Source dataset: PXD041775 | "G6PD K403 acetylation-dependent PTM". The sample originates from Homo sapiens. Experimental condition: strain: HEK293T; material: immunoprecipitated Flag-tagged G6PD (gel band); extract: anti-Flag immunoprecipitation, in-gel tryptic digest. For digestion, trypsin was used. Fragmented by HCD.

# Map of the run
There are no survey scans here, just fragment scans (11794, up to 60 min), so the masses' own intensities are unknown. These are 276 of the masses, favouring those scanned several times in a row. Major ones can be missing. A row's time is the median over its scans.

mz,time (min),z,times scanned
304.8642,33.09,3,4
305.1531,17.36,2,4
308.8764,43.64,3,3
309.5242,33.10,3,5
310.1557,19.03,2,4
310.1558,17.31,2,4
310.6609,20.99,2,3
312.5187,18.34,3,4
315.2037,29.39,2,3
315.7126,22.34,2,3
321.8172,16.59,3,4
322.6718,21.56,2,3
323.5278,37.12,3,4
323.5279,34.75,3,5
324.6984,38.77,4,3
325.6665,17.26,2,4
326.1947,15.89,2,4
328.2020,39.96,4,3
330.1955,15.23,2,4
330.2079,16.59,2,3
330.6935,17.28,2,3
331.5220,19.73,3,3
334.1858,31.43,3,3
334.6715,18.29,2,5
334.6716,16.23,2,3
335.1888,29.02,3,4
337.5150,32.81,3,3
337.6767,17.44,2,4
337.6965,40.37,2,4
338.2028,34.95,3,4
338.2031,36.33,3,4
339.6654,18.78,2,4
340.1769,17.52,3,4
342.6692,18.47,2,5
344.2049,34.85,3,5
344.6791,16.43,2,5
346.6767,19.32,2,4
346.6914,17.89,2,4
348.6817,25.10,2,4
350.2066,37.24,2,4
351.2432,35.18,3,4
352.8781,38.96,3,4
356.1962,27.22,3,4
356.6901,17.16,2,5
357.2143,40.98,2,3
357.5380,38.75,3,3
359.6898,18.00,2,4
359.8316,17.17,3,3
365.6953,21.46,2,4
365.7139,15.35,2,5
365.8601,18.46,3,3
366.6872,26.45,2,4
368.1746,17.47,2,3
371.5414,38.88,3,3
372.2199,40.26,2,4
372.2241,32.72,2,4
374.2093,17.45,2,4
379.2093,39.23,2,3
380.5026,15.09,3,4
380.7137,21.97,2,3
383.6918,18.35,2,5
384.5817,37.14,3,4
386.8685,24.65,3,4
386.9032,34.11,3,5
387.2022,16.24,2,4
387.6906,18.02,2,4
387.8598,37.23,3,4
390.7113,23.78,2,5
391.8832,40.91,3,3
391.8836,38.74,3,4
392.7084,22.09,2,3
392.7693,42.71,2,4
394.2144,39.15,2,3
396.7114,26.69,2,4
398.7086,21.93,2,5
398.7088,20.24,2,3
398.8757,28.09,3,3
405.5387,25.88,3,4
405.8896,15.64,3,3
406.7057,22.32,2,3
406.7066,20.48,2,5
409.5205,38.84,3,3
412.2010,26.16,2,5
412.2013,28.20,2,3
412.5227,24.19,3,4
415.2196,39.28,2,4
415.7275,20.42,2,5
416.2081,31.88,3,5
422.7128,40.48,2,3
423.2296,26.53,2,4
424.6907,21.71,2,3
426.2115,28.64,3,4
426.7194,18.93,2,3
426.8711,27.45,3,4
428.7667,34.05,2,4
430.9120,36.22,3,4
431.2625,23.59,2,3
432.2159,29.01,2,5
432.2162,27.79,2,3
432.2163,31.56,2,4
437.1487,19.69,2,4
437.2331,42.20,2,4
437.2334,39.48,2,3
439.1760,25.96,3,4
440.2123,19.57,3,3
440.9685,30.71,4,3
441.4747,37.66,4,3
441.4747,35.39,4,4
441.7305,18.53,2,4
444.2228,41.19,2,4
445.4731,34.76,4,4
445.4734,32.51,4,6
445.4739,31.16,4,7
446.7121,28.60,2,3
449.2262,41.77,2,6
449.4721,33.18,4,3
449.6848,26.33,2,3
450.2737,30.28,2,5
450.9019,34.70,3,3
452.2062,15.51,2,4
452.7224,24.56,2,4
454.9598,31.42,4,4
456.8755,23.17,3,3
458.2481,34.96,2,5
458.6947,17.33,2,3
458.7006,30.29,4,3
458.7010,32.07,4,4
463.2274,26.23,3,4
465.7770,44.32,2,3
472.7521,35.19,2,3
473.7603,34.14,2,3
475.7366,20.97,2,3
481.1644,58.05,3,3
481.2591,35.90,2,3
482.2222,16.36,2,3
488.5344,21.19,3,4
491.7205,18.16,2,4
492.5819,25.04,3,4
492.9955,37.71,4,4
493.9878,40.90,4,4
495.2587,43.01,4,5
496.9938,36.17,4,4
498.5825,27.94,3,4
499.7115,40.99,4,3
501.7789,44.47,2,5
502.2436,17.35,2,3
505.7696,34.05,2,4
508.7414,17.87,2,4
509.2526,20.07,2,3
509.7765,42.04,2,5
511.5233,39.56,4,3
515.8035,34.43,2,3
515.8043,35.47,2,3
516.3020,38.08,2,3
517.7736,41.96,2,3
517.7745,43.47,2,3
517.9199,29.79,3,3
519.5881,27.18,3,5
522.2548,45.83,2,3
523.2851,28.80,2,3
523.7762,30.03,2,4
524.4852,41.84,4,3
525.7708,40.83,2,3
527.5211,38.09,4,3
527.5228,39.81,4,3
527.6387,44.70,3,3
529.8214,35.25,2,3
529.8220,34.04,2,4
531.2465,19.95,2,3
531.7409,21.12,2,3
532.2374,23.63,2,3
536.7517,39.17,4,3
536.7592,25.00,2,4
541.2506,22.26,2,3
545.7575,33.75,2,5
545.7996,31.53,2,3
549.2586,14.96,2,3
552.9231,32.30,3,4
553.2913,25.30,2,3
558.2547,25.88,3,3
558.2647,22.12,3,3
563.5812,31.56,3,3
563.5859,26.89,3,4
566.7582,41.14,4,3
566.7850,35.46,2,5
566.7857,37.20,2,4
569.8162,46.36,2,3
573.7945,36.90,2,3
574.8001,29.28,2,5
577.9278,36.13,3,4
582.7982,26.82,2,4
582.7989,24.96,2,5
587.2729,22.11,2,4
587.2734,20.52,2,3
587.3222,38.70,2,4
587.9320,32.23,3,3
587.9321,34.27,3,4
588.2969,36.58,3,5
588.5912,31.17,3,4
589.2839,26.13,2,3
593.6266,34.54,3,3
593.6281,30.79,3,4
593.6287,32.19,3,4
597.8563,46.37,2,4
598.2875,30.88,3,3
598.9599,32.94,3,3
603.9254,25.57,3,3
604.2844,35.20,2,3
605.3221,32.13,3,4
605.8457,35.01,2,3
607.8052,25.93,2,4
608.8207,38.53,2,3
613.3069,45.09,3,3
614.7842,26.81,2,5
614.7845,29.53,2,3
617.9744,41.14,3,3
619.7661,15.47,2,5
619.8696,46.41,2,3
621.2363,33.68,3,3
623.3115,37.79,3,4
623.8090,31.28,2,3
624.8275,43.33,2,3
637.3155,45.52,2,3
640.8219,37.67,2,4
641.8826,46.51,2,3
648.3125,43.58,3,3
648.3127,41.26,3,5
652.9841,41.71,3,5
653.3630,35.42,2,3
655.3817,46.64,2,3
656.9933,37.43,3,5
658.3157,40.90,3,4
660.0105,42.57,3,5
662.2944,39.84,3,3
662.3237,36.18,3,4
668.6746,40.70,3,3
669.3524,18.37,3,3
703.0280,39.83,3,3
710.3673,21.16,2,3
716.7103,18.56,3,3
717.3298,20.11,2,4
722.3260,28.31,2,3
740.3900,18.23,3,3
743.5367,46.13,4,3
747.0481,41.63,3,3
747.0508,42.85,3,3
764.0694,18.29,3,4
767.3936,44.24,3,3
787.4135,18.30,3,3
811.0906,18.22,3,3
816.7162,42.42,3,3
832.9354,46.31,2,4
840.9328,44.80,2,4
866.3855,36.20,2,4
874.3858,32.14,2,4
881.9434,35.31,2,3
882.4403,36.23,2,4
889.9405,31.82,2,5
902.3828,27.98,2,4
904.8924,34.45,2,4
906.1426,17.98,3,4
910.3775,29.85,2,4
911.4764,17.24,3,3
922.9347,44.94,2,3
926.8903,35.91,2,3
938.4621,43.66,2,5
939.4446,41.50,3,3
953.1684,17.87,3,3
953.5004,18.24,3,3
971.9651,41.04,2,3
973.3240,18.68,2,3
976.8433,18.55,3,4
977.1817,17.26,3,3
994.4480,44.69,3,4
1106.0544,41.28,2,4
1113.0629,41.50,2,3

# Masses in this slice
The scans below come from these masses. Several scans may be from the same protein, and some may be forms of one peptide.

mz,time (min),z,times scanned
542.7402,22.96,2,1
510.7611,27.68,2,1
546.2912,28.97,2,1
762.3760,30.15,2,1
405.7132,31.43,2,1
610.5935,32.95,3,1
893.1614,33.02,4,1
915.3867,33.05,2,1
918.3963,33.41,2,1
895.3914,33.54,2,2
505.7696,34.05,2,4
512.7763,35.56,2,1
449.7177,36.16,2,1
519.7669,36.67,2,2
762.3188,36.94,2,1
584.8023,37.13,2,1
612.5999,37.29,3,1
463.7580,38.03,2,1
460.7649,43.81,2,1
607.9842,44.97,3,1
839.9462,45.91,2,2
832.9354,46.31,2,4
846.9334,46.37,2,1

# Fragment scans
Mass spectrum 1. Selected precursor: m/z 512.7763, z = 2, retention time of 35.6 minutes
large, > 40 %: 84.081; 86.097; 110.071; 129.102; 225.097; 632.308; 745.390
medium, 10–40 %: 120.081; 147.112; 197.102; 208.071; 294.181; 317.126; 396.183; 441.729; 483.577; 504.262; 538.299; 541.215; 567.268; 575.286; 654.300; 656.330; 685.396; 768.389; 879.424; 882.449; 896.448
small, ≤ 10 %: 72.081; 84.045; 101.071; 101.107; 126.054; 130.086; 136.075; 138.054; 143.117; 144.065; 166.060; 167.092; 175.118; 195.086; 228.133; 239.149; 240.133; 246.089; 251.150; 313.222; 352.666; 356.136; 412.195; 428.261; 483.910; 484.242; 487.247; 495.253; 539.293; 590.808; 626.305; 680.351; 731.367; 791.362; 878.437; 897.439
Putative peptide: KQSE(me)PFFK
Assignment confidence: highly likely, 90%
Fragment ions: 147.11 (y1+); 294.18 (y2+); 538.30 (y4+); 768.39 (y6+); 896.45 (y7+); 487.25 (b4+); 731.37 (b6+); 878.44 (b7+); 129.10 (y1-H2O+); 130.09 (y1-NH3+); 879.42 (y7-NH3+); 239.15 (b2-H2O+); 240.13 (b2-NH3+); 567.27 (b5-NH3+); 101.11 (a1+); 504.26 (p-NH3++); 84.05 (immonium Q-NH3); 84.08 (immonium K-NH3); 101.07 (immonium Q); 120.08 (immonium F)

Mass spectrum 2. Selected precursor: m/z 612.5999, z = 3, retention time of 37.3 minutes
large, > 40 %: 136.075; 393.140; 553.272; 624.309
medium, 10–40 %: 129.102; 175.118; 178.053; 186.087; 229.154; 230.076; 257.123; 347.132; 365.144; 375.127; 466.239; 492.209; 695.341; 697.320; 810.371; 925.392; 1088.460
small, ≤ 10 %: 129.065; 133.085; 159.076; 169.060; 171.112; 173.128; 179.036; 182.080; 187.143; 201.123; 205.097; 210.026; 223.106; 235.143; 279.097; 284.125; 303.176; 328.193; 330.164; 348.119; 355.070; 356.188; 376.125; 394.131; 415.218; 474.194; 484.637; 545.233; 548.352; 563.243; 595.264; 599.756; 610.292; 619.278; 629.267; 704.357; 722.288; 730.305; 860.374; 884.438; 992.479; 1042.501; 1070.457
Putative peptide: (fo)-NSYVAGQYDDAASYQR
Assignment confidence: more likely than not, 70%
Could also be: NS(fo)YVAGQYDDAASYQR (less likely, 15%)
Fragment ions, taking the likeliest candidate: 175.12 (y1+); 303.18 (y2+); 466.24 (y3+); 553.27 (y4+); 624.31 (y5+); 695.34 (y6+); 810.37 (y7+); 925.39 (y8+); 1088.46 (y9+); 230.08 (b2+); 393.14 (b3+); 492.21 (b4+); 563.24 (b5+); 1070.46 (y9-H2O+); 599.76 (y10-H2O++); 375.13 (b3-H2O+); 474.19 (b4-H2O+); 545.23 (b5-H2O+); 365.14 (a3+); 129.07 (int. AG); 159.08 (int. AS); 171.11 (int. VA); 186.09 (int. GQ); 257.12 (int. AGQ); 279.10 (int. YD); 136.08 (immonium Y)

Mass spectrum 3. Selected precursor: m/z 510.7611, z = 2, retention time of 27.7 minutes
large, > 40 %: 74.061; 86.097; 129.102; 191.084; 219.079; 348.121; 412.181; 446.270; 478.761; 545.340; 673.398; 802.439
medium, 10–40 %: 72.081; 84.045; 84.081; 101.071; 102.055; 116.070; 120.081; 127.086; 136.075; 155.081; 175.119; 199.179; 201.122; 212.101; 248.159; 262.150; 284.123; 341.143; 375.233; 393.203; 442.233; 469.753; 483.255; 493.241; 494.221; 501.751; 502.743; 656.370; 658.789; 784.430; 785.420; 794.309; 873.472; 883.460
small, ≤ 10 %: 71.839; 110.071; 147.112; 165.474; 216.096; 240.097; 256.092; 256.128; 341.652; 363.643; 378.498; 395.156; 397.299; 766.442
Putative peptide: M(ox)AEQVALSR
Assignment confidence: almost certain, 99%
Fragment ions: 175.12 (y1+); 262.15 (y2+); 375.23 (y3+); 446.27 (y4+); 545.34 (y5+); 673.40 (y6+); 802.44 (y7+); 873.47 (y8+); 219.08 (b2+); 348.12 (b3+); 656.37 (y6-NH3+); 784.43 (y7-H2O+); 785.42 (y7-NH3+); 155.08 (b2-CH4SO+); 284.12 (b3-CH4SO+); 412.18 (b4-CH4SO+); 191.08 (a2+); 478.76 (p-CH4SO++); 501.75 (p-H2O++); 201.12 (int. LS); 72.08 (immonium V); 84.05 (immonium E-H2O); 86.10 (immonium L/I); 101.07 (immonium Q); 102.06 (immonium E)

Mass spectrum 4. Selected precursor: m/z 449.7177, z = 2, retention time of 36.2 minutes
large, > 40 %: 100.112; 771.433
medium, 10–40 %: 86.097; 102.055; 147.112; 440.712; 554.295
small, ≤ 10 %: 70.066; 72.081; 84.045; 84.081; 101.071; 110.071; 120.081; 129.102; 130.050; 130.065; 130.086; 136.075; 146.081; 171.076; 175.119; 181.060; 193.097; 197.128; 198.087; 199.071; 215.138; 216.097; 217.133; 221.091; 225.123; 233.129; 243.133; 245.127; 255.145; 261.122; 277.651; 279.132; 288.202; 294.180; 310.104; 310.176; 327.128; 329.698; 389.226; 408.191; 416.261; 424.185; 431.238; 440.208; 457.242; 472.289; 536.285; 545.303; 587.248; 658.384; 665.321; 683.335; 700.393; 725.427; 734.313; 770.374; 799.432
Putative peptide: QSEP(ox)FFK
Assignment confidence: about even, 45%
Fragment ions: 147.11 (y1+); 294.18 (y2+); 554.30 (y4+); 277.65 (y4++); 683.34 (y5+); 770.37 (y6+); 216.10 (b2+); 129.10 (y1-H2O+); 130.09 (y1-NH3+); 536.29 (y4-H2O+); 665.32 (y5-H2O+); 198.09 (b2-H2O+); 199.07 (b2-NH3+); 327.13 (b3-H2O+); 587.25 (b5-H2O+); 734.31 (b6-H2O+); 101.07 (a1+); 440.71 (p-H2O++); 408.19 (int. P(ox)FF); 70.07 (immonium P); 84.05 (immonium E-H2O); 84.08 (immonium K-NH3); 102.06 (immonium E); 120.08 (immonium F)

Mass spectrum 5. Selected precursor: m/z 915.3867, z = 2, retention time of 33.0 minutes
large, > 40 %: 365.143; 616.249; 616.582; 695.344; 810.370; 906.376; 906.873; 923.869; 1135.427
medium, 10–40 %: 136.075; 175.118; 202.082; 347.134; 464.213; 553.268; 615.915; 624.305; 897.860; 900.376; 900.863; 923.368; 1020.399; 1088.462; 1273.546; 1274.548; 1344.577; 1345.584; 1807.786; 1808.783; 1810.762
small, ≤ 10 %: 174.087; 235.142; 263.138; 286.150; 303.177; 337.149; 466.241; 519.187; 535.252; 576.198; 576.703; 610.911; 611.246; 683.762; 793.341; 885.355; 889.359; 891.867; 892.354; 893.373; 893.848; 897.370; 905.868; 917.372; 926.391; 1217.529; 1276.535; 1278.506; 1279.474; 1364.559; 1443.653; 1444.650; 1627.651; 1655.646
Putative peptide: NSYVAGQYDDAASYQR and a sodium ion in place of a proton (+21.982 Da), position not fixed by the fragments
Assignment confidence: highly likely, 90%
Fragment ions: 175.12 (y1+); 303.18 (y2+); 466.24 (y3+); 553.27 (y4+); 624.31 (y5+); 695.34 (y6+); 810.37 (y7+); 202.08 (b2+); 365.14 (b3+); 464.21 (b4+); 535.25 (b5+); 1020.40 (b9+); 1135.43 (b10+); 1655.65 (b15+); 286.15 (y2-NH3+); 793.34 (y7-NH3+); 611.25 (y10-NH3++); 1278.51 (y11-NH3+); 347.13 (b3-H2O+); 174.09 (a2+); 337.15 (a3+); 1627.65 (a15+); 906.38 (p-H2O++); 906.87 (p-NH3++); 235.14 (int. YV-CO); 263.14 (int. YV); 136.08 (immonium Y)

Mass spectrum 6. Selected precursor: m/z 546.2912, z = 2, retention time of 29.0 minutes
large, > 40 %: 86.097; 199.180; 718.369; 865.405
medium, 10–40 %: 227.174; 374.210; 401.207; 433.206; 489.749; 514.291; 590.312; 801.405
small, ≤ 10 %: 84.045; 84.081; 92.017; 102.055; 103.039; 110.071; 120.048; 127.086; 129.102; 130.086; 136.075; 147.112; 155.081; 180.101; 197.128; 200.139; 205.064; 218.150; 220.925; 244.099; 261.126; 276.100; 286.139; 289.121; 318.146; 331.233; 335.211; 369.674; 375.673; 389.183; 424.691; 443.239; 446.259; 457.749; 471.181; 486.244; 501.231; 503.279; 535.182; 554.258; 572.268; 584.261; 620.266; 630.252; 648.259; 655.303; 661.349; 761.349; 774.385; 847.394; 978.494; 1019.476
Putative peptide: IIM(ox)GASGDLAK
Assignment confidence: almost certain, 99%
Fragment ions: 147.11 (y1+); 218.15 (y2+); 331.23 (y3+); 446.26 (y4+); 503.28 (y5+); 590.31 (y6+); 661.35 (y7+); 718.37 (y8+); 865.41 (y9+); 433.21 (y9++); 978.49 (y10+); 489.75 (y10++); 227.17 (b2+); 374.21 (b3+); 761.35 (b8+); 129.10 (y1-H2O+); 130.09 (y1-NH3+); 200.14 (y2-H2O+); 801.41 (y9-CH4SO+); 847.39 (y9-H2O+); 401.21 (y9-CH4SO++); 424.69 (y9-NH3++); 457.75 (y10-CH4SO++); 199.18 (a2+); 514.29 (p-CH4SO++); 205.06 (int. M(ox)G); 261.13 (int. IM(ox)); 276.10 (int. M(ox)GA); 286.14 (int. GDL); 318.15 (int. IM(ox)G); 389.18 (int. IM(ox)GA); 84.08 (immonium K-NH3); 86.10 (immonium L/I)

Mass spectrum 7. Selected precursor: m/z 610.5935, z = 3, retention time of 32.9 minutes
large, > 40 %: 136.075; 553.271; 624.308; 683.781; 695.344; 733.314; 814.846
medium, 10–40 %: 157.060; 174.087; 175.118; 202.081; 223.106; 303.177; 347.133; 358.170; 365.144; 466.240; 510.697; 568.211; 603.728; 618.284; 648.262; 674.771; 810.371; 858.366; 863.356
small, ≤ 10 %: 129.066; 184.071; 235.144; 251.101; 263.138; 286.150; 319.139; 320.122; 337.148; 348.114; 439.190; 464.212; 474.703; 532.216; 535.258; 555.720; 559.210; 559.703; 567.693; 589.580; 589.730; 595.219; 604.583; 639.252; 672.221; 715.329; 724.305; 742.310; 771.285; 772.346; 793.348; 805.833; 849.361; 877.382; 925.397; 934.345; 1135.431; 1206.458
Same neutral mass as scan 5, at another charge and at about the same time. Shared peaks include that scan's b10+, y1+, y2+, y3+, y4+, y5+, y6+ and y7+.
Putative peptide: NSYVAGQYDDAASYQR and a sodium ion in place of a proton (+21.982 Da), position not fixed by the fragments
Assignment confidence: highly likely, 90%
Fragment ions: 175.12 (y1+); 303.18 (y2+); 466.24 (y3+); 553.27 (y4+); 624.31 (y5+); 695.34 (y6+); 810.37 (y7+); 555.72 (y9++); 648.26 (y11++); 683.78 (y12++); 733.31 (y13++); 814.85 (y14++); 858.37 (y15++); 202.08 (b2+); 365.14 (b3+); 464.21 (b4+); 1135.43 (b10+); 1206.46 (b11+); 286.15 (y2-NH3+); 535.26 (y4-H2O+); 793.35 (y7-NH3+); 639.25 (y11-H2O++); 674.77 (y12-H2O++); 724.31 (y13-H2O++); 805.83 (y14-H2O++); 849.36 (y15-H2O++); 184.07 (b2-H2O+); 347.13 (b3-H2O+); 348.11 (b3-NH3+); 174.09 (a2+); 337.15 (a3+); 604.58 (p-H2O+++); 129.07 (int. AG); 223.11 (int. SY-CO); 235.14 (int. YV-CO); 251.10 (int. SY); 263.14 (int. YV); 136.08 (immonium Y)

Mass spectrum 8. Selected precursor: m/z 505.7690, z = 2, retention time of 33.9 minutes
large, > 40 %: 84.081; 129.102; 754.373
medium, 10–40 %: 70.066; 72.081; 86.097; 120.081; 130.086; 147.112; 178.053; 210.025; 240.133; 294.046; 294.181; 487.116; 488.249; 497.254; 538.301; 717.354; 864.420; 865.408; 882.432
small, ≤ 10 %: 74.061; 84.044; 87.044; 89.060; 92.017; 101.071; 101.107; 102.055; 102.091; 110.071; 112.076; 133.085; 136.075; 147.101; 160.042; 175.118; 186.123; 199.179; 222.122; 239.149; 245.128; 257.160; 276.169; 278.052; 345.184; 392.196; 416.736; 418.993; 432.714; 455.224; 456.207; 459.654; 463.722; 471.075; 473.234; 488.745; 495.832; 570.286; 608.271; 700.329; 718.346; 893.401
Against scan 1, this peptide measures about 14.01 Da lighter. Recurring here: that scan's y1+, y2+ and y4+. Shifted by that mass: that scan's b4+ to 473.23, b6+ to 717.35, b7+ to 864.42, y6+ to 754.37, y7+ to 882.43.
Putative peptide: KQSEPFFK
Assignment confidence: almost certain, 99%
Fragment ions: 147.11 (y1+); 294.18 (y2+); 538.30 (y4+); 754.37 (y6+); 882.43 (y7+); 257.16 (b2+); 473.23 (b4+); 570.29 (b5+); 717.35 (b6+); 864.42 (b7+); 432.71 (b7++); 129.10 (y1-H2O+); 130.09 (y1-NH3+); 276.17 (y2-H2O+); 865.41 (y7-NH3+); 239.15 (b2-H2O+); 240.13 (b2-NH3+); 455.22 (b4-H2O+); 456.21 (b4-NH3+); 700.33 (b6-NH3+); 101.11 (a1+); 497.25 (p-NH3++); 245.13 (int. PF); 392.20 (int. PFF); 70.07 (immonium P); 84.04 (immonium E-H2O); 84.08 (immonium K-NH3); 101.07 (immonium Q); 102.06 (immonium E); 120.08 (immonium F)

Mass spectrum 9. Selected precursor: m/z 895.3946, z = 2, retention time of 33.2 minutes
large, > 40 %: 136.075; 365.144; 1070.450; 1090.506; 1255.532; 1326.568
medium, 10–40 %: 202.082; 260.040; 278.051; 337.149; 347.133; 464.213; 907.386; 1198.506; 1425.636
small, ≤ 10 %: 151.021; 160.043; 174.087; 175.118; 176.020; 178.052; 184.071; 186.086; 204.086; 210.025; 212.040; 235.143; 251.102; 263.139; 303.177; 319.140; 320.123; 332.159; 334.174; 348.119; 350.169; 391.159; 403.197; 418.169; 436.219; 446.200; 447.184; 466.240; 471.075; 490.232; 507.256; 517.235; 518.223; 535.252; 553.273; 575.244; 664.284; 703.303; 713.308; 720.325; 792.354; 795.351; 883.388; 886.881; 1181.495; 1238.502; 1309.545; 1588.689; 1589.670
Compared with scan 7, this peptide measures about 39.98 Da lighter. The peaks in common include scan 7's b2+, b3+, b4+, y1+, y2+, y3+ and y4+.
Putative peptide: NSYVAGQYDD(-h2o)AASYQR
Assignment confidence: highly likely, 85%
Fragment ions: 175.12 (y1+); 303.18 (y2+); 466.24 (y3+); 553.27 (y4+); 792.35 (y7+); 907.39 (y8+); 1070.45 (y9+); 1198.51 (y10+); 1255.53 (y11+); 1326.57 (y12+); 1425.64 (y13+); 1588.69 (y14+); 202.08 (b2+); 365.14 (b3+); 464.21 (b4+); 535.25 (b5+); 720.33 (b7+); 883.39 (b8+); 1238.50 (y11-NH3+); 1309.55 (y12-NH3+); 184.07 (b2-H2O+); 347.13 (b3-H2O+); 348.12 (b3-NH3+); 446.20 (b4-H2O+); 447.18 (b4-NH3+); 517.24 (b5-H2O+); 518.22 (b5-NH3+); 575.24 (b6-NH3+); 703.30 (b7-NH3+); 174.09 (a2+); 337.15 (a3+); 436.22 (a4+); 507.26 (a5+); 886.88 (p-NH3++); 186.09 (int. GQ); 235.14 (int. YV-CO); 251.10 (int. SY); 263.14 (int. YV); 332.16 (int. SYV-H2O); 334.17 (int. YVA); 350.17 (int. SYV); 136.08 (immonium Y)

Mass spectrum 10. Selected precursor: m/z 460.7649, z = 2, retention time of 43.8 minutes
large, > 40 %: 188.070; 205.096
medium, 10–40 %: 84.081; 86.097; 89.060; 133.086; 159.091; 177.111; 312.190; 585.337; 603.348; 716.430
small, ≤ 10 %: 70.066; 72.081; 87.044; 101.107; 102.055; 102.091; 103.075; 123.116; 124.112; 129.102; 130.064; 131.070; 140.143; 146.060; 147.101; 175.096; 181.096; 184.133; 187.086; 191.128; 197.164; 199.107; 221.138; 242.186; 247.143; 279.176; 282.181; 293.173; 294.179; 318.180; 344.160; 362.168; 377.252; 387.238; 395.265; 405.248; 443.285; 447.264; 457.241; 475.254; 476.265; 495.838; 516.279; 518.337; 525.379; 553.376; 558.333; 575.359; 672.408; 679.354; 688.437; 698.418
Putative peptide: KIYPTIW
Assignment confidence: highly likely, 90%
Fragment ions: 205.10 (y1+); 318.18 (y2+); 516.28 (y4+); 242.19 (b2+); 405.25 (b3+); 603.35 (b5+); 716.43 (b6+); 187.09 (y1-H2O+); 387.24 (b3-H2O+); 585.34 (b5-H2O+); 293.17 (b5-H2O++); 698.42 (b6-H2O+); 101.11 (a1+); 377.25 (a3+); 688.44 (a6+); 294.18 (int. PTI-H2O); 312.19 (int. PTI); 344.16 (int. YPT-H2O); 362.17 (int. YPT); 475.25 (int. IYPT); 70.07 (immonium P); 84.08 (immonium K-NH3); 86.10 (immonium L/I); 159.09 (immonium W)

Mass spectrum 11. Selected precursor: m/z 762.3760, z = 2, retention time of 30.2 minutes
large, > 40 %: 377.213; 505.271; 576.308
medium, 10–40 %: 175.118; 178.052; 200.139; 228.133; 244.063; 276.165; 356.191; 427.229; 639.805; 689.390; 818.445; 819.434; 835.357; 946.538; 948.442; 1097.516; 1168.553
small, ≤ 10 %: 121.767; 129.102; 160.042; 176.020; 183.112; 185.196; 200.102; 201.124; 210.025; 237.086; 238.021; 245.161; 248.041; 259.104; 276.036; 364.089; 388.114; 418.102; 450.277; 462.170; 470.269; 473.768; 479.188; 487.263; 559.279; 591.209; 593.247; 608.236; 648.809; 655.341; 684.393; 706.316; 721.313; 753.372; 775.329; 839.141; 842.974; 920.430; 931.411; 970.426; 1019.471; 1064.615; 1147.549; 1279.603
Putative peptide: NIQAC(triox)KELAQTTR
Assignment confidence: highly likely, 90%
Fragment ions: 175.12 (y1+); 276.17 (y2+); 377.21 (y3+); 505.27 (y4+); 576.31 (y5+); 689.39 (y6+); 818.45 (y7+); 946.54 (y8+); 473.77 (y8++); 1097.52 (y9+); 1168.55 (y10+); 648.81 (y11++); 228.13 (b2+); 356.19 (b3+); 427.23 (b4+); 706.32 (b6+); 835.36 (b7+); 948.44 (b8+); 1019.47 (b9+); 1147.55 (b10+); 487.26 (y4-H2O+); 559.28 (y5-NH3+); 1279.60 (y11-NH3+); 639.81 (y11-H2O++); 931.41 (b8-NH3+); 200.14 (a2+); 753.37 (p-H2O++); 200.10 (int. QA); 479.19 (int. QAC(triox)K)

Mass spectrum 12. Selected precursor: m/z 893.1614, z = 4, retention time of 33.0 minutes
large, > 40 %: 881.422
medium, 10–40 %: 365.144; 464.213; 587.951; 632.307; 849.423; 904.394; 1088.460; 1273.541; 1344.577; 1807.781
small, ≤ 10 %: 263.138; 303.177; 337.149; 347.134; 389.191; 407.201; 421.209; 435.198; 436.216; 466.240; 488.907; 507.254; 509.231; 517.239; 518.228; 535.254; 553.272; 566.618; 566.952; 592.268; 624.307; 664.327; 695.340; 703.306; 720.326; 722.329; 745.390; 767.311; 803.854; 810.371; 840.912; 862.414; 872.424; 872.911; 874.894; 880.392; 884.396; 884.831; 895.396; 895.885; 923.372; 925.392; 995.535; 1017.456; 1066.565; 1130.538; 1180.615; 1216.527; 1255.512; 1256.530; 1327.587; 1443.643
Putative peptide: NSYVAGQYDDAASYQRLN(deam)SHM(ox)NALHLGSQANR isolated at M+1
Assignment confidence: about even, 60%
Could also be: NSYVAGQYDDAASYQ(deam)RLNSHM(ox)NALHLGSQANR isolated at M+1 (less likely, 20%); NSYVAGQYDDAASYQRLNSHM(ox)NALHLGSQANR isolated at M+2 (less likely, 5%)
Fragment ions, taking the likeliest candidate: 632.31 (y6+); 745.39 (y7+); 995.54 (y9+); 1066.57 (y10+); 1180.62 (y11+); 664.33 (y12++); 488.91 (y13+++); 365.14 (b3+); 464.21 (b4+); 535.25 (b5+); 592.27 (b6+); 720.33 (b7+); 1255.51 (b12+); 895.40 (b16++); 881.42 (y16-H2O++); 347.13 (b3-H2O+); 517.24 (b5-H2O+); 518.23 (b5-NH3+); 703.31 (b7-NH3+); 337.15 (a3+); 436.22 (a4+); 507.25 (a5+); 263.14 (int. YV); 421.21 (int. SYVA)

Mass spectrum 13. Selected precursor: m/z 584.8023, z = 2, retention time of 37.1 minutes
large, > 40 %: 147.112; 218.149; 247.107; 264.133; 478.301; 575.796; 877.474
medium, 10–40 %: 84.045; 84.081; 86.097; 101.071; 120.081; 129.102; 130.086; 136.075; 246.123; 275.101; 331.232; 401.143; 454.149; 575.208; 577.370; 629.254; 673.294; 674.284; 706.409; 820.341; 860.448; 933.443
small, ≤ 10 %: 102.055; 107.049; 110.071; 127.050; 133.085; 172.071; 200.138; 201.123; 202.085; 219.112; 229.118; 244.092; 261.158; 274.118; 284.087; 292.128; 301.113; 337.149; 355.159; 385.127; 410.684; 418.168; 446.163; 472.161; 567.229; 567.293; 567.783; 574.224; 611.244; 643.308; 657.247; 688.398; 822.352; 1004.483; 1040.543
Putative peptide: QYGNEVFLAK
Assignment confidence: almost certain, 99%
Fragment ions: 147.11 (y1+); 218.15 (y2+); 331.23 (y3+); 478.30 (y4+); 577.37 (y5+); 706.41 (y6+); 877.47 (y8+); 1040.54 (y9+); 292.13 (b2+); 129.10 (y1-H2O+); 130.09 (y1-NH3+); 200.14 (y2-H2O+); 201.12 (y2-NH3+); 688.40 (y6-H2O+); 860.45 (y8-NH3+); 274.12 (b2-H2O+); 275.10 (b2-NH3+); 446.16 (b4-NH3+); 574.22 (b5-H2O+); 575.21 (b5-NH3+); 673.29 (b6-H2O+); 933.44 (b8-H2O+); 1004.48 (b9-H2O+); 101.07 (a1+); 264.13 (a2+); 575.80 (p-H2O++); 172.07 (int. GN); 229.12 (int. EV); 244.09 (int. NE); 261.16 (int. FL); 301.11 (int. GNE); 84.05 (immonium E-H2O); 84.08 (immonium K-NH3); 86.10 (immonium L/I); 102.06 (immonium E); 120.08 (immonium F); 136.08 (immonium Y)

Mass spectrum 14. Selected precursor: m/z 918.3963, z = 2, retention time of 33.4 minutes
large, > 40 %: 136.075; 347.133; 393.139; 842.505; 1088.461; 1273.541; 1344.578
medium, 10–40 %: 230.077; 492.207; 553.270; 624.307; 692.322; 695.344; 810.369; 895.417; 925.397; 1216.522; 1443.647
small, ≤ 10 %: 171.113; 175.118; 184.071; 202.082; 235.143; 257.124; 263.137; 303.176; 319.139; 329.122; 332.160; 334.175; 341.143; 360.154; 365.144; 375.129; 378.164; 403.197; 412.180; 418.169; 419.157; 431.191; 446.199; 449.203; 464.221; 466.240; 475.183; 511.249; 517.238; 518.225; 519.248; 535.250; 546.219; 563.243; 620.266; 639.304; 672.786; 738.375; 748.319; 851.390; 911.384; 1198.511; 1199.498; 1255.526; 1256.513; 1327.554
Against scan 5, the neutral mass is about 6.02 Da heavier. The peaks in common include that scan's y1+, y2+, y3+, y4+, y5+, y6+ and y7+.
Putative peptide: NS(fo)YVAGQYDDAASYQR
Assignment confidence: more likely than not, 65%
Could also be: (fo)-NSYVAGQYDDAASYQR (less likely, 15%)
Fragment ions, taking the likeliest candidate: 175.12 (y1+); 303.18 (y2+); 466.24 (y3+); 553.27 (y4+); 624.31 (y5+); 695.34 (y6+); 810.37 (y7+); 925.40 (y8+); 1088.46 (y9+); 1216.52 (y10+); 1273.54 (y11+); 1344.58 (y12+); 672.79 (y12++); 1443.65 (y13+); 230.08 (b2+); 393.14 (b3+); 492.21 (b4+); 563.24 (b5+); 620.27 (b6+); 748.32 (b7+); 911.38 (b8+); 1198.51 (y10-H2O+); 1199.50 (y10-NH3+); 1255.53 (y11-H2O+); 1256.51 (y11-NH3+); 1327.55 (y12-NH3+); 375.13 (b3-H2O+); 475.18 (b4-NH3+); 546.22 (b5-NH3+); 202.08 (a2+); 365.14 (a3+); 535.25 (a5+); 171.11 (int. VA); 235.14 (int. YV-CO); 257.12 (int. AGQ); 263.14 (int. YV); 334.18 (int. YVA); 360.15 (int. S(fo)YV-H2O); 378.16 (int. S(fo)YV); 449.20 (int. S(fo)YVA); 136.08 (immonium Y)

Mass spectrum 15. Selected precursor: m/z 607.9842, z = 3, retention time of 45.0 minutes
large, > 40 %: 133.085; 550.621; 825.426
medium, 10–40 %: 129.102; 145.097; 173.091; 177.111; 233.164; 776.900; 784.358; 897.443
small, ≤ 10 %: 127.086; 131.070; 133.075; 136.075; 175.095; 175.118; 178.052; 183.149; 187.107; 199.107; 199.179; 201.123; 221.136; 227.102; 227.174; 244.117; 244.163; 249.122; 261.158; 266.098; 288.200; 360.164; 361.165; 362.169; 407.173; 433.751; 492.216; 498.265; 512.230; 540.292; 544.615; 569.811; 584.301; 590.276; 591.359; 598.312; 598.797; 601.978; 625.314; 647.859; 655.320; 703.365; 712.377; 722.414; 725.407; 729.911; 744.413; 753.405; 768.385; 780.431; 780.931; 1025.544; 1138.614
Putative peptide: ATPEEK(fo)LKLEDFFAR
Assignment confidence: highly likely, 90%
Fragment ions: 175.12 (y1+); 540.29 (y4+); 655.32 (y5+); 784.36 (y6+); 897.44 (y7+); 1025.54 (y8+); 1138.61 (y9+); 569.81 (y9++); 647.86 (y10++); 712.38 (y11++); 776.90 (y12++); 825.43 (y13++); 550.62 (y13+++); 584.30 (y14+++); 173.09 (b2+); 768.39 (y12-NH3++); 145.10 (a2+); 601.98 (p-H2O+++); 512.23 (int. PEEK(fo)); 625.31 (int. PEEK(fo)L)

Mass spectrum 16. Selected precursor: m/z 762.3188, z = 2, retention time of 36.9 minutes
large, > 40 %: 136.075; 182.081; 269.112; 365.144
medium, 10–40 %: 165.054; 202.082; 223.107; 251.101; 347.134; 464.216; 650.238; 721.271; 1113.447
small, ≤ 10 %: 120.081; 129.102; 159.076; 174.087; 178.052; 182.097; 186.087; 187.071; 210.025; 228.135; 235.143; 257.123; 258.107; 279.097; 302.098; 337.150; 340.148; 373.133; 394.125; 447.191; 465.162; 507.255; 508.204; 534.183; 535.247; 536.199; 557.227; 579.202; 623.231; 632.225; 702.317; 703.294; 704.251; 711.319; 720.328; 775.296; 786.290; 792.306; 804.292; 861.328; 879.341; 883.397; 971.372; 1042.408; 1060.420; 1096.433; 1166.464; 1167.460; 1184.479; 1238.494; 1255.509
Compared with scan 9, this peptide measures about 266.15 Da lighter. The peaks in common include scan 9's b2+, b3+, b4+, b5+, b7+ and b8+. Shifted by that mass: scan 9's y9+ to 804.29 (y7+ here), y12+ to 1060.42 (y10+ here).
Putative peptide: NSYVAGQYDDAASY
Assignment confidence: almost certain, 99%
Fragment ions: 182.08 (y1+); 269.11 (y2+); 340.15 (y3+); 804.29 (y7+); 1060.42 (y10+); 202.08 (b2+); 365.14 (b3+); 464.22 (b4+); 535.25 (b5+); 720.33 (b7+); 883.40 (b8+); 1113.45 (b10+); 1184.48 (b11+); 1255.51 (b12+); 251.10 (y2-H2O+); 508.20 (y5-H2O+); 623.23 (y6-H2O+); 786.29 (y7-H2O+); 971.37 (y9-H2O+); 1042.41 (y10-H2O+); 347.13 (b3-H2O+); 447.19 (b4-NH3+); 702.32 (b7-H2O+); 703.29 (b7-NH3+); 1096.43 (b10-NH3+); 1166.46 (b11-H2O+); 1167.46 (b11-NH3+); 1238.49 (b12-NH3+); 174.09 (a2+); 337.15 (a3+); 507.26 (a5+); 159.08 (int. AS); 186.09 (int. GQ); 187.07 (int. DA); 228.14 (int. VAG); 257.12 (int. AGQ); 258.11 (int. DAA); 279.10 (int. YD); 302.10 (int. DDA); 373.13 (int. DDAA); 394.13 (int. YDD); 465.16 (int. YDDA); 136.08 (immonium Y)

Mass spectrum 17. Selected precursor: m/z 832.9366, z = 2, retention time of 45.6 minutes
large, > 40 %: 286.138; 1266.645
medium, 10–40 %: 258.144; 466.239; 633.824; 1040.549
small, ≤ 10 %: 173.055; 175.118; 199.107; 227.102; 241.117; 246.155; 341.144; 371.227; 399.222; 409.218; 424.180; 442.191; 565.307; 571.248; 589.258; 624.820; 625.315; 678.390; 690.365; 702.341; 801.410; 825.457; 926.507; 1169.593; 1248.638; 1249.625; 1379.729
Putative peptide: DGLLPENTFIVGYAR
Assignment confidence: almost certain, 99%
Fragment ions: 175.12 (y1+); 246.16 (y2+); 409.22 (y3+); 466.24 (y4+); 565.31 (y5+); 678.39 (y6+); 825.46 (y7+); 926.51 (y8+); 1040.55 (y9+); 1169.59 (y10+); 1266.65 (y11+); 633.82 (y11++); 1379.73 (y12+); 690.37 (y12++); 173.06 (b2+); 286.14 (b3+); 399.22 (b4+); 625.32 (b6+); 1248.64 (y11-H2O+); 1249.63 (y11-NH3+); 624.82 (y11-H2O++); 258.14 (a3+); 371.23 (a4+); 199.11 (int. PE-CO); 227.10 (int. PE); 341.14 (int. PEN); 442.19 (int. PENT); 589.26 (int. PENTF); 702.34 (int. PENTFI)

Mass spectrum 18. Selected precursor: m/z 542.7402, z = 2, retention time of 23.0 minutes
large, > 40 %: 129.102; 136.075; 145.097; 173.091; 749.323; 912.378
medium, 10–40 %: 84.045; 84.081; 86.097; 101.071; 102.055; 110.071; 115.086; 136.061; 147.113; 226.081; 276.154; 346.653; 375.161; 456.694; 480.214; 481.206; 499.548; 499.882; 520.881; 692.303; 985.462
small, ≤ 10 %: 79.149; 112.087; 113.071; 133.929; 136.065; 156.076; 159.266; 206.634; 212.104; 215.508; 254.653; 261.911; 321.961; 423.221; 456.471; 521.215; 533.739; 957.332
Putative peptide: TAYGPNGM(diox)NK
Assignment confidence: highly likely, 85%
Fragment ions: 147.11 (y1+); 481.21 (y4+); 692.30 (y6+); 346.65 (y6++); 749.32 (y7+); 375.16 (y7++); 912.38 (y8+); 456.69 (y8++); 173.09 (b2+); 129.10 (y1-H2O+); 145.10 (a2+); 533.74 (p-H2O++); 212.10 (int. PN); 84.08 (immonium K-NH3); 136.08 (immonium Y)

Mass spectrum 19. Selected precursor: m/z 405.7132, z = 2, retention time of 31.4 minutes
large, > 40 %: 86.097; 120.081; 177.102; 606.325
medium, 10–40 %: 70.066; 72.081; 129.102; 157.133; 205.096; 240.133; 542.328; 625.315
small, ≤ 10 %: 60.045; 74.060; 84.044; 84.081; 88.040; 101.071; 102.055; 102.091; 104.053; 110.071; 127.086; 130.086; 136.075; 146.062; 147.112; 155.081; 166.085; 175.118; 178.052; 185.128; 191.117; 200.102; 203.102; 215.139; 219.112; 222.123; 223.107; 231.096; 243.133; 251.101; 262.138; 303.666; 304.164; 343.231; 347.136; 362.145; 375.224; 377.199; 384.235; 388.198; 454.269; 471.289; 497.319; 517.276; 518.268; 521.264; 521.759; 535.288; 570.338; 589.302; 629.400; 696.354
Putative peptide: GFAQM(ox)LK
Assignment confidence: highly likely, 95%
Fragment ions: 147.11 (y1+); 535.29 (y4+); 606.33 (y5+); 303.67 (y5++); 377.20 (y6++); 205.10 (b2+); 129.10 (y1-H2O+); 130.09 (y1-NH3+); 343.23 (y3-CH4SO+); 471.29 (y4-CH4SO+); 517.28 (y4-H2O+); 542.33 (y5-CH4SO+); 589.30 (y5-NH3+); 177.10 (a2+); 191.12 (int. FA-CO); 200.10 (int. AQ); 219.11 (int. FA); 347.14 (int. AQM(ox)); 84.04 (immonium Q-NH3); 84.08 (immonium K-NH3); 86.10 (immonium L/I); 101.07 (immonium Q); 104.05 (immonium M); 120.08 (immonium F)

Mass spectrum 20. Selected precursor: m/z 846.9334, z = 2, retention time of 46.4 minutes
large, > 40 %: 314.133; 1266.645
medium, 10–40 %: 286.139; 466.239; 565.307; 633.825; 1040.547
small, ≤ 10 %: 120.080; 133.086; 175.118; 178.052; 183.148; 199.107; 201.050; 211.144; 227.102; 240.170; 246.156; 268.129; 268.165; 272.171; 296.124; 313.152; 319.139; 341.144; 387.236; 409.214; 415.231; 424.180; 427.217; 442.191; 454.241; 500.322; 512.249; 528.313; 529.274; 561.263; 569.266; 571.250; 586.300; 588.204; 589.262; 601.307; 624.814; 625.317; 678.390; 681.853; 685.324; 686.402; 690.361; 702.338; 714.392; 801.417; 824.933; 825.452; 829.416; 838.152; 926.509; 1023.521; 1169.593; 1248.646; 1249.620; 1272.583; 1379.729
Against scan 17, the neutral mass is about 27.99 Da heavier. The peaks in common include scan 17's y7+, y8+, y9+, y10+, y11+, y11++, y12+ and y12++. Shifted by that mass: that scan's b2+ to 201.05, b3+ to 314.13, b4+ to 427.22.
Putative peptide: (fo)-DGLLPENTFIVGYAR
Assignment confidence: highly likely, 85%
Fragment ions: 175.12 (y1+); 246.16 (y2+); 409.21 (y3+); 466.24 (y4+); 565.31 (y5+); 678.39 (y6+); 825.45 (y7+); 926.51 (y8+); 1040.55 (y9+); 1169.59 (y10+); 1266.65 (y11+); 633.83 (y11++); 1379.73 (y12+); 690.36 (y12++); 201.05 (b2+); 314.13 (b3+); 427.22 (b4+); 1023.52 (y9-NH3+); 1249.62 (y11-NH3+); 624.81 (y11-H2O++); 625.32 (y11-NH3++); 681.85 (y12-NH3++); 296.12 (b3-H2O+); 286.14 (a3+); 183.15 (int. LP-CO); 199.11 (int. PE-CO); 211.14 (int. LP); 227.10 (int. PE); 341.14 (int. PEN); 442.19 (int. PENT); 589.26 (int. PENTF); 702.34 (int. PENTFI); 120.08 (immonium F)

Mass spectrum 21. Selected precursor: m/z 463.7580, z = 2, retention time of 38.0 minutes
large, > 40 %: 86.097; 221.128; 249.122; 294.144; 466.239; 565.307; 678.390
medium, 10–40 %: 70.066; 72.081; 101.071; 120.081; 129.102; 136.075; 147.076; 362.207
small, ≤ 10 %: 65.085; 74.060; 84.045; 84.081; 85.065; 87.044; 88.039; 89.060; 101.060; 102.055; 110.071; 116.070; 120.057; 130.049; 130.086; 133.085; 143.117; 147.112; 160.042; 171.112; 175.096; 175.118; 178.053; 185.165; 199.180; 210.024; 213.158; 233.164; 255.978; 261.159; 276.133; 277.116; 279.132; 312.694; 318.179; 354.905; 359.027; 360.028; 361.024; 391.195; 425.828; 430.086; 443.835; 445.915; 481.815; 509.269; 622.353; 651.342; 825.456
Relative to scan 17, the neutral mass is about 738.36 Da lighter. Recurring here: that scan's y1+, y4+, y5+, y6+ and y7+.
Putative peptide: TFIVGYAR
Assignment confidence: almost certain, 98%
Fragment ions: 175.12 (y1+); 466.24 (y4+); 565.31 (y5+); 678.39 (y6+); 825.46 (y7+); 249.12 (b2+); 362.21 (b3+); 74.06 (a1+); 221.13 (a2+); 185.17 (int. IV-CO); 213.16 (int. IV); 233.16 (int. FI-CO); 261.16 (int. FI); 391.20 (int. VGYA); 72.08 (immonium V); 86.10 (immonium L/I); 120.08 (immonium F); 136.08 (immonium Y)

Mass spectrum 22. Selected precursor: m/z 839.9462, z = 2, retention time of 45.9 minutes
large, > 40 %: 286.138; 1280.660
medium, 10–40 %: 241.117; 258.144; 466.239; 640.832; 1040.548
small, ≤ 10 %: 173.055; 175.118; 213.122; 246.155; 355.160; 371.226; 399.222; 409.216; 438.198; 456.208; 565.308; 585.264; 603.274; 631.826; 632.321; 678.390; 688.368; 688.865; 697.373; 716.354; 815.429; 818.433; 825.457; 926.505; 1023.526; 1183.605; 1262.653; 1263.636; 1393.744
Compared with scan 17, this peptide measures about 14.02 Da heavier. Shared peaks include that scan's y2+, y3+, y4+, y5+, y6+, y7+, y8+ and y9+. Shifted by that mass, divided by the ion's charge: scan 17's y10+ to 1183.61, y11+ to 1280.66, y11++ to 640.83, y12+ to 1393.74, y12++ to 697.37.
Putative peptide: DGLLPE(me)NTFIVGYAR
Assignment confidence: highly likely, 90%
Fragment ions: 175.12 (y1+); 246.16 (y2+); 409.22 (y3+); 466.24 (y4+); 565.31 (y5+); 678.39 (y6+); 825.46 (y7+); 926.51 (y8+); 1040.55 (y9+); 1183.61 (y10+); 1280.66 (y11+); 640.83 (y11++); 1393.74 (y12+); 697.37 (y12++); 173.06 (b2+); 286.14 (b3+); 399.22 (b4+); 1023.53 (y9-NH3+); 1262.65 (y11-H2O+); 1263.64 (y11-NH3+); 631.83 (y11-H2O++); 632.32 (y11-NH3++); 688.37 (y12-H2O++); 688.87 (y12-NH3++); 258.14 (a3+); 371.23 (a4+); 213.12 (int. PE(me)-CO); 241.12 (int. PE(me)); 355.16 (int. PE(me)N); 456.21 (int. PE(me)NT); 603.27 (int. PE(me)NTF); 716.35 (int. PE(me)NTFI)

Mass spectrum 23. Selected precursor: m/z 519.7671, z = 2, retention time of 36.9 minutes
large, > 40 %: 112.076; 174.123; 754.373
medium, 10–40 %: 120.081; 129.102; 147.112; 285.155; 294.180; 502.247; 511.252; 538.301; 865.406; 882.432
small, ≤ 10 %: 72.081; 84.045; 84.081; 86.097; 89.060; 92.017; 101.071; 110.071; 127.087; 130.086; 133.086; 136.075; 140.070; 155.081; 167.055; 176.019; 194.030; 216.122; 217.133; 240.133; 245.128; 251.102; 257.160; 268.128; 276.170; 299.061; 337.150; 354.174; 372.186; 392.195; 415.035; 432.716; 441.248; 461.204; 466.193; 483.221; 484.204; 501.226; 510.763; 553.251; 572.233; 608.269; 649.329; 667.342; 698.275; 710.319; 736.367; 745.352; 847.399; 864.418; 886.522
Compared with scan 8, this peptide measures about 28.00 Da heavier. Shared peaks include scan 8's y1+, y2+, y4+, y6+ and y7+. Shifted by that mass: that scan's b2+ to 285.16, b4+ to 501.23, b6+ to 745.35.
Putative peptide: K(fo)QSEPFFK
Assignment confidence: highly likely, 90%
Fragment ions: 147.11 (y1+); 294.18 (y2+); 441.25 (y3+); 538.30 (y4+); 667.34 (y5+); 754.37 (y6+); 882.43 (y7+); 285.16 (b2+); 372.19 (b3+); 501.23 (b4+); 745.35 (b6+); 130.09 (y1-NH3+); 276.17 (y2-H2O+); 649.33 (y5-H2O+); 736.37 (y6-H2O+); 864.42 (y7-H2O+); 865.41 (y7-NH3+); 432.72 (y7-H2O++); 268.13 (b2-NH3+); 354.17 (b3-H2O+); 483.22 (b4-H2O+); 484.20 (b4-NH3+); 129.10 (a1+); 257.16 (a2+); 510.76 (p-H2O++); 511.25 (p-NH3++); 217.13 (int. PF-CO); 245.13 (int. PF); 392.20 (int. PFF); 461.20 (int. SEPF); 84.05 (immonium E-H2O); 84.08 (immonium K-NH3); 101.07 (immonium Q); 120.08 (immonium F)

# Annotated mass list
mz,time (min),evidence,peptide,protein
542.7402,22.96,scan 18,TAYGPNGM(diox)NK,CCT8
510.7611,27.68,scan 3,M(ox)AEQVALSR,G6PD
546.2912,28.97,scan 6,IIM(ox)GASGDLAK,G6PD
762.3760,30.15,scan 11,NIQAC(triox)KELAQTTR,CCT8
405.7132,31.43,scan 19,GFAQM(ox)LK,CCT8
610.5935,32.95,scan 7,"NSYVAGQYDDAASYQR plus a sodium ion in place of a proton (+21.982 Da), site not determined",G6PD
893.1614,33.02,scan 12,NSYVAGQYDDAASYQRLN(deam)SHM(ox)NALHLGSQANR isolated at M+1 (uncertain),G6PD
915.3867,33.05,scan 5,NSYVAGQYDDAASYQR + a sodium ion in place of a proton (+21.982 Da) (site open),G6PD
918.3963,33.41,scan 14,NS(fo)YVAGQYDDAASYQR (uncertain),"G6PD, if the peptide is right"
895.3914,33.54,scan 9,NSYVAGQYDD(-h2o)AASYQR,G6PD
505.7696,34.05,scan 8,KQSEPFFK,G6PD
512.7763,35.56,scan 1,KQSE(me)PFFK,G6PD
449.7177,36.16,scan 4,QSEP(ox)FFK (only a guess),"G6PD, if the peptide is right"
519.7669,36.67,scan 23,K(fo)QSEPFFK,G6PD
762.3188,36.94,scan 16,NSYVAGQYDDAASY,G6PD
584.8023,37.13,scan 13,QYGNEVFLAK,CCT8
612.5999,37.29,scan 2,(fo)-NSYVAGQYDDAASYQR (site uncertain),G6PD
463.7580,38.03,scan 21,TFIVGYAR,G6PD
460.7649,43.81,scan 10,KIYPTIW,G6PD
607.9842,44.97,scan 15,ATPEEK(fo)LKLEDFFAR,G6PD
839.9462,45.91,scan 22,DGLLPE(me)NTFIVGYAR,G6PD
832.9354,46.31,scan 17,DGLLPENTFIVGYAR,G6PD
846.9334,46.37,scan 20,(fo)-DGLLPENTFIVGYAR,G6PD

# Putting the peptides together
- Scans 1, 2, 3, 5, 6, 7, 8, 9, 10, 12, 15, 16, 17, 20, 21, 22 and 23: 10 peptides of Glucose-6-phosphate 1-dehydrogenase (G6PD, P11413). These scans cover residues 1-9, 35-45, 47-53, 58-72 and 82-136 of its 515 residues. Scans 4 and 14 may belong here too.
- Scans 11, 13, 18 and 19: 4 peptides of T-complex protein 1 subunit theta (CCT8, P50990). These scans cover residues 10-16, 32-54 and 172-181 of its 548 residues.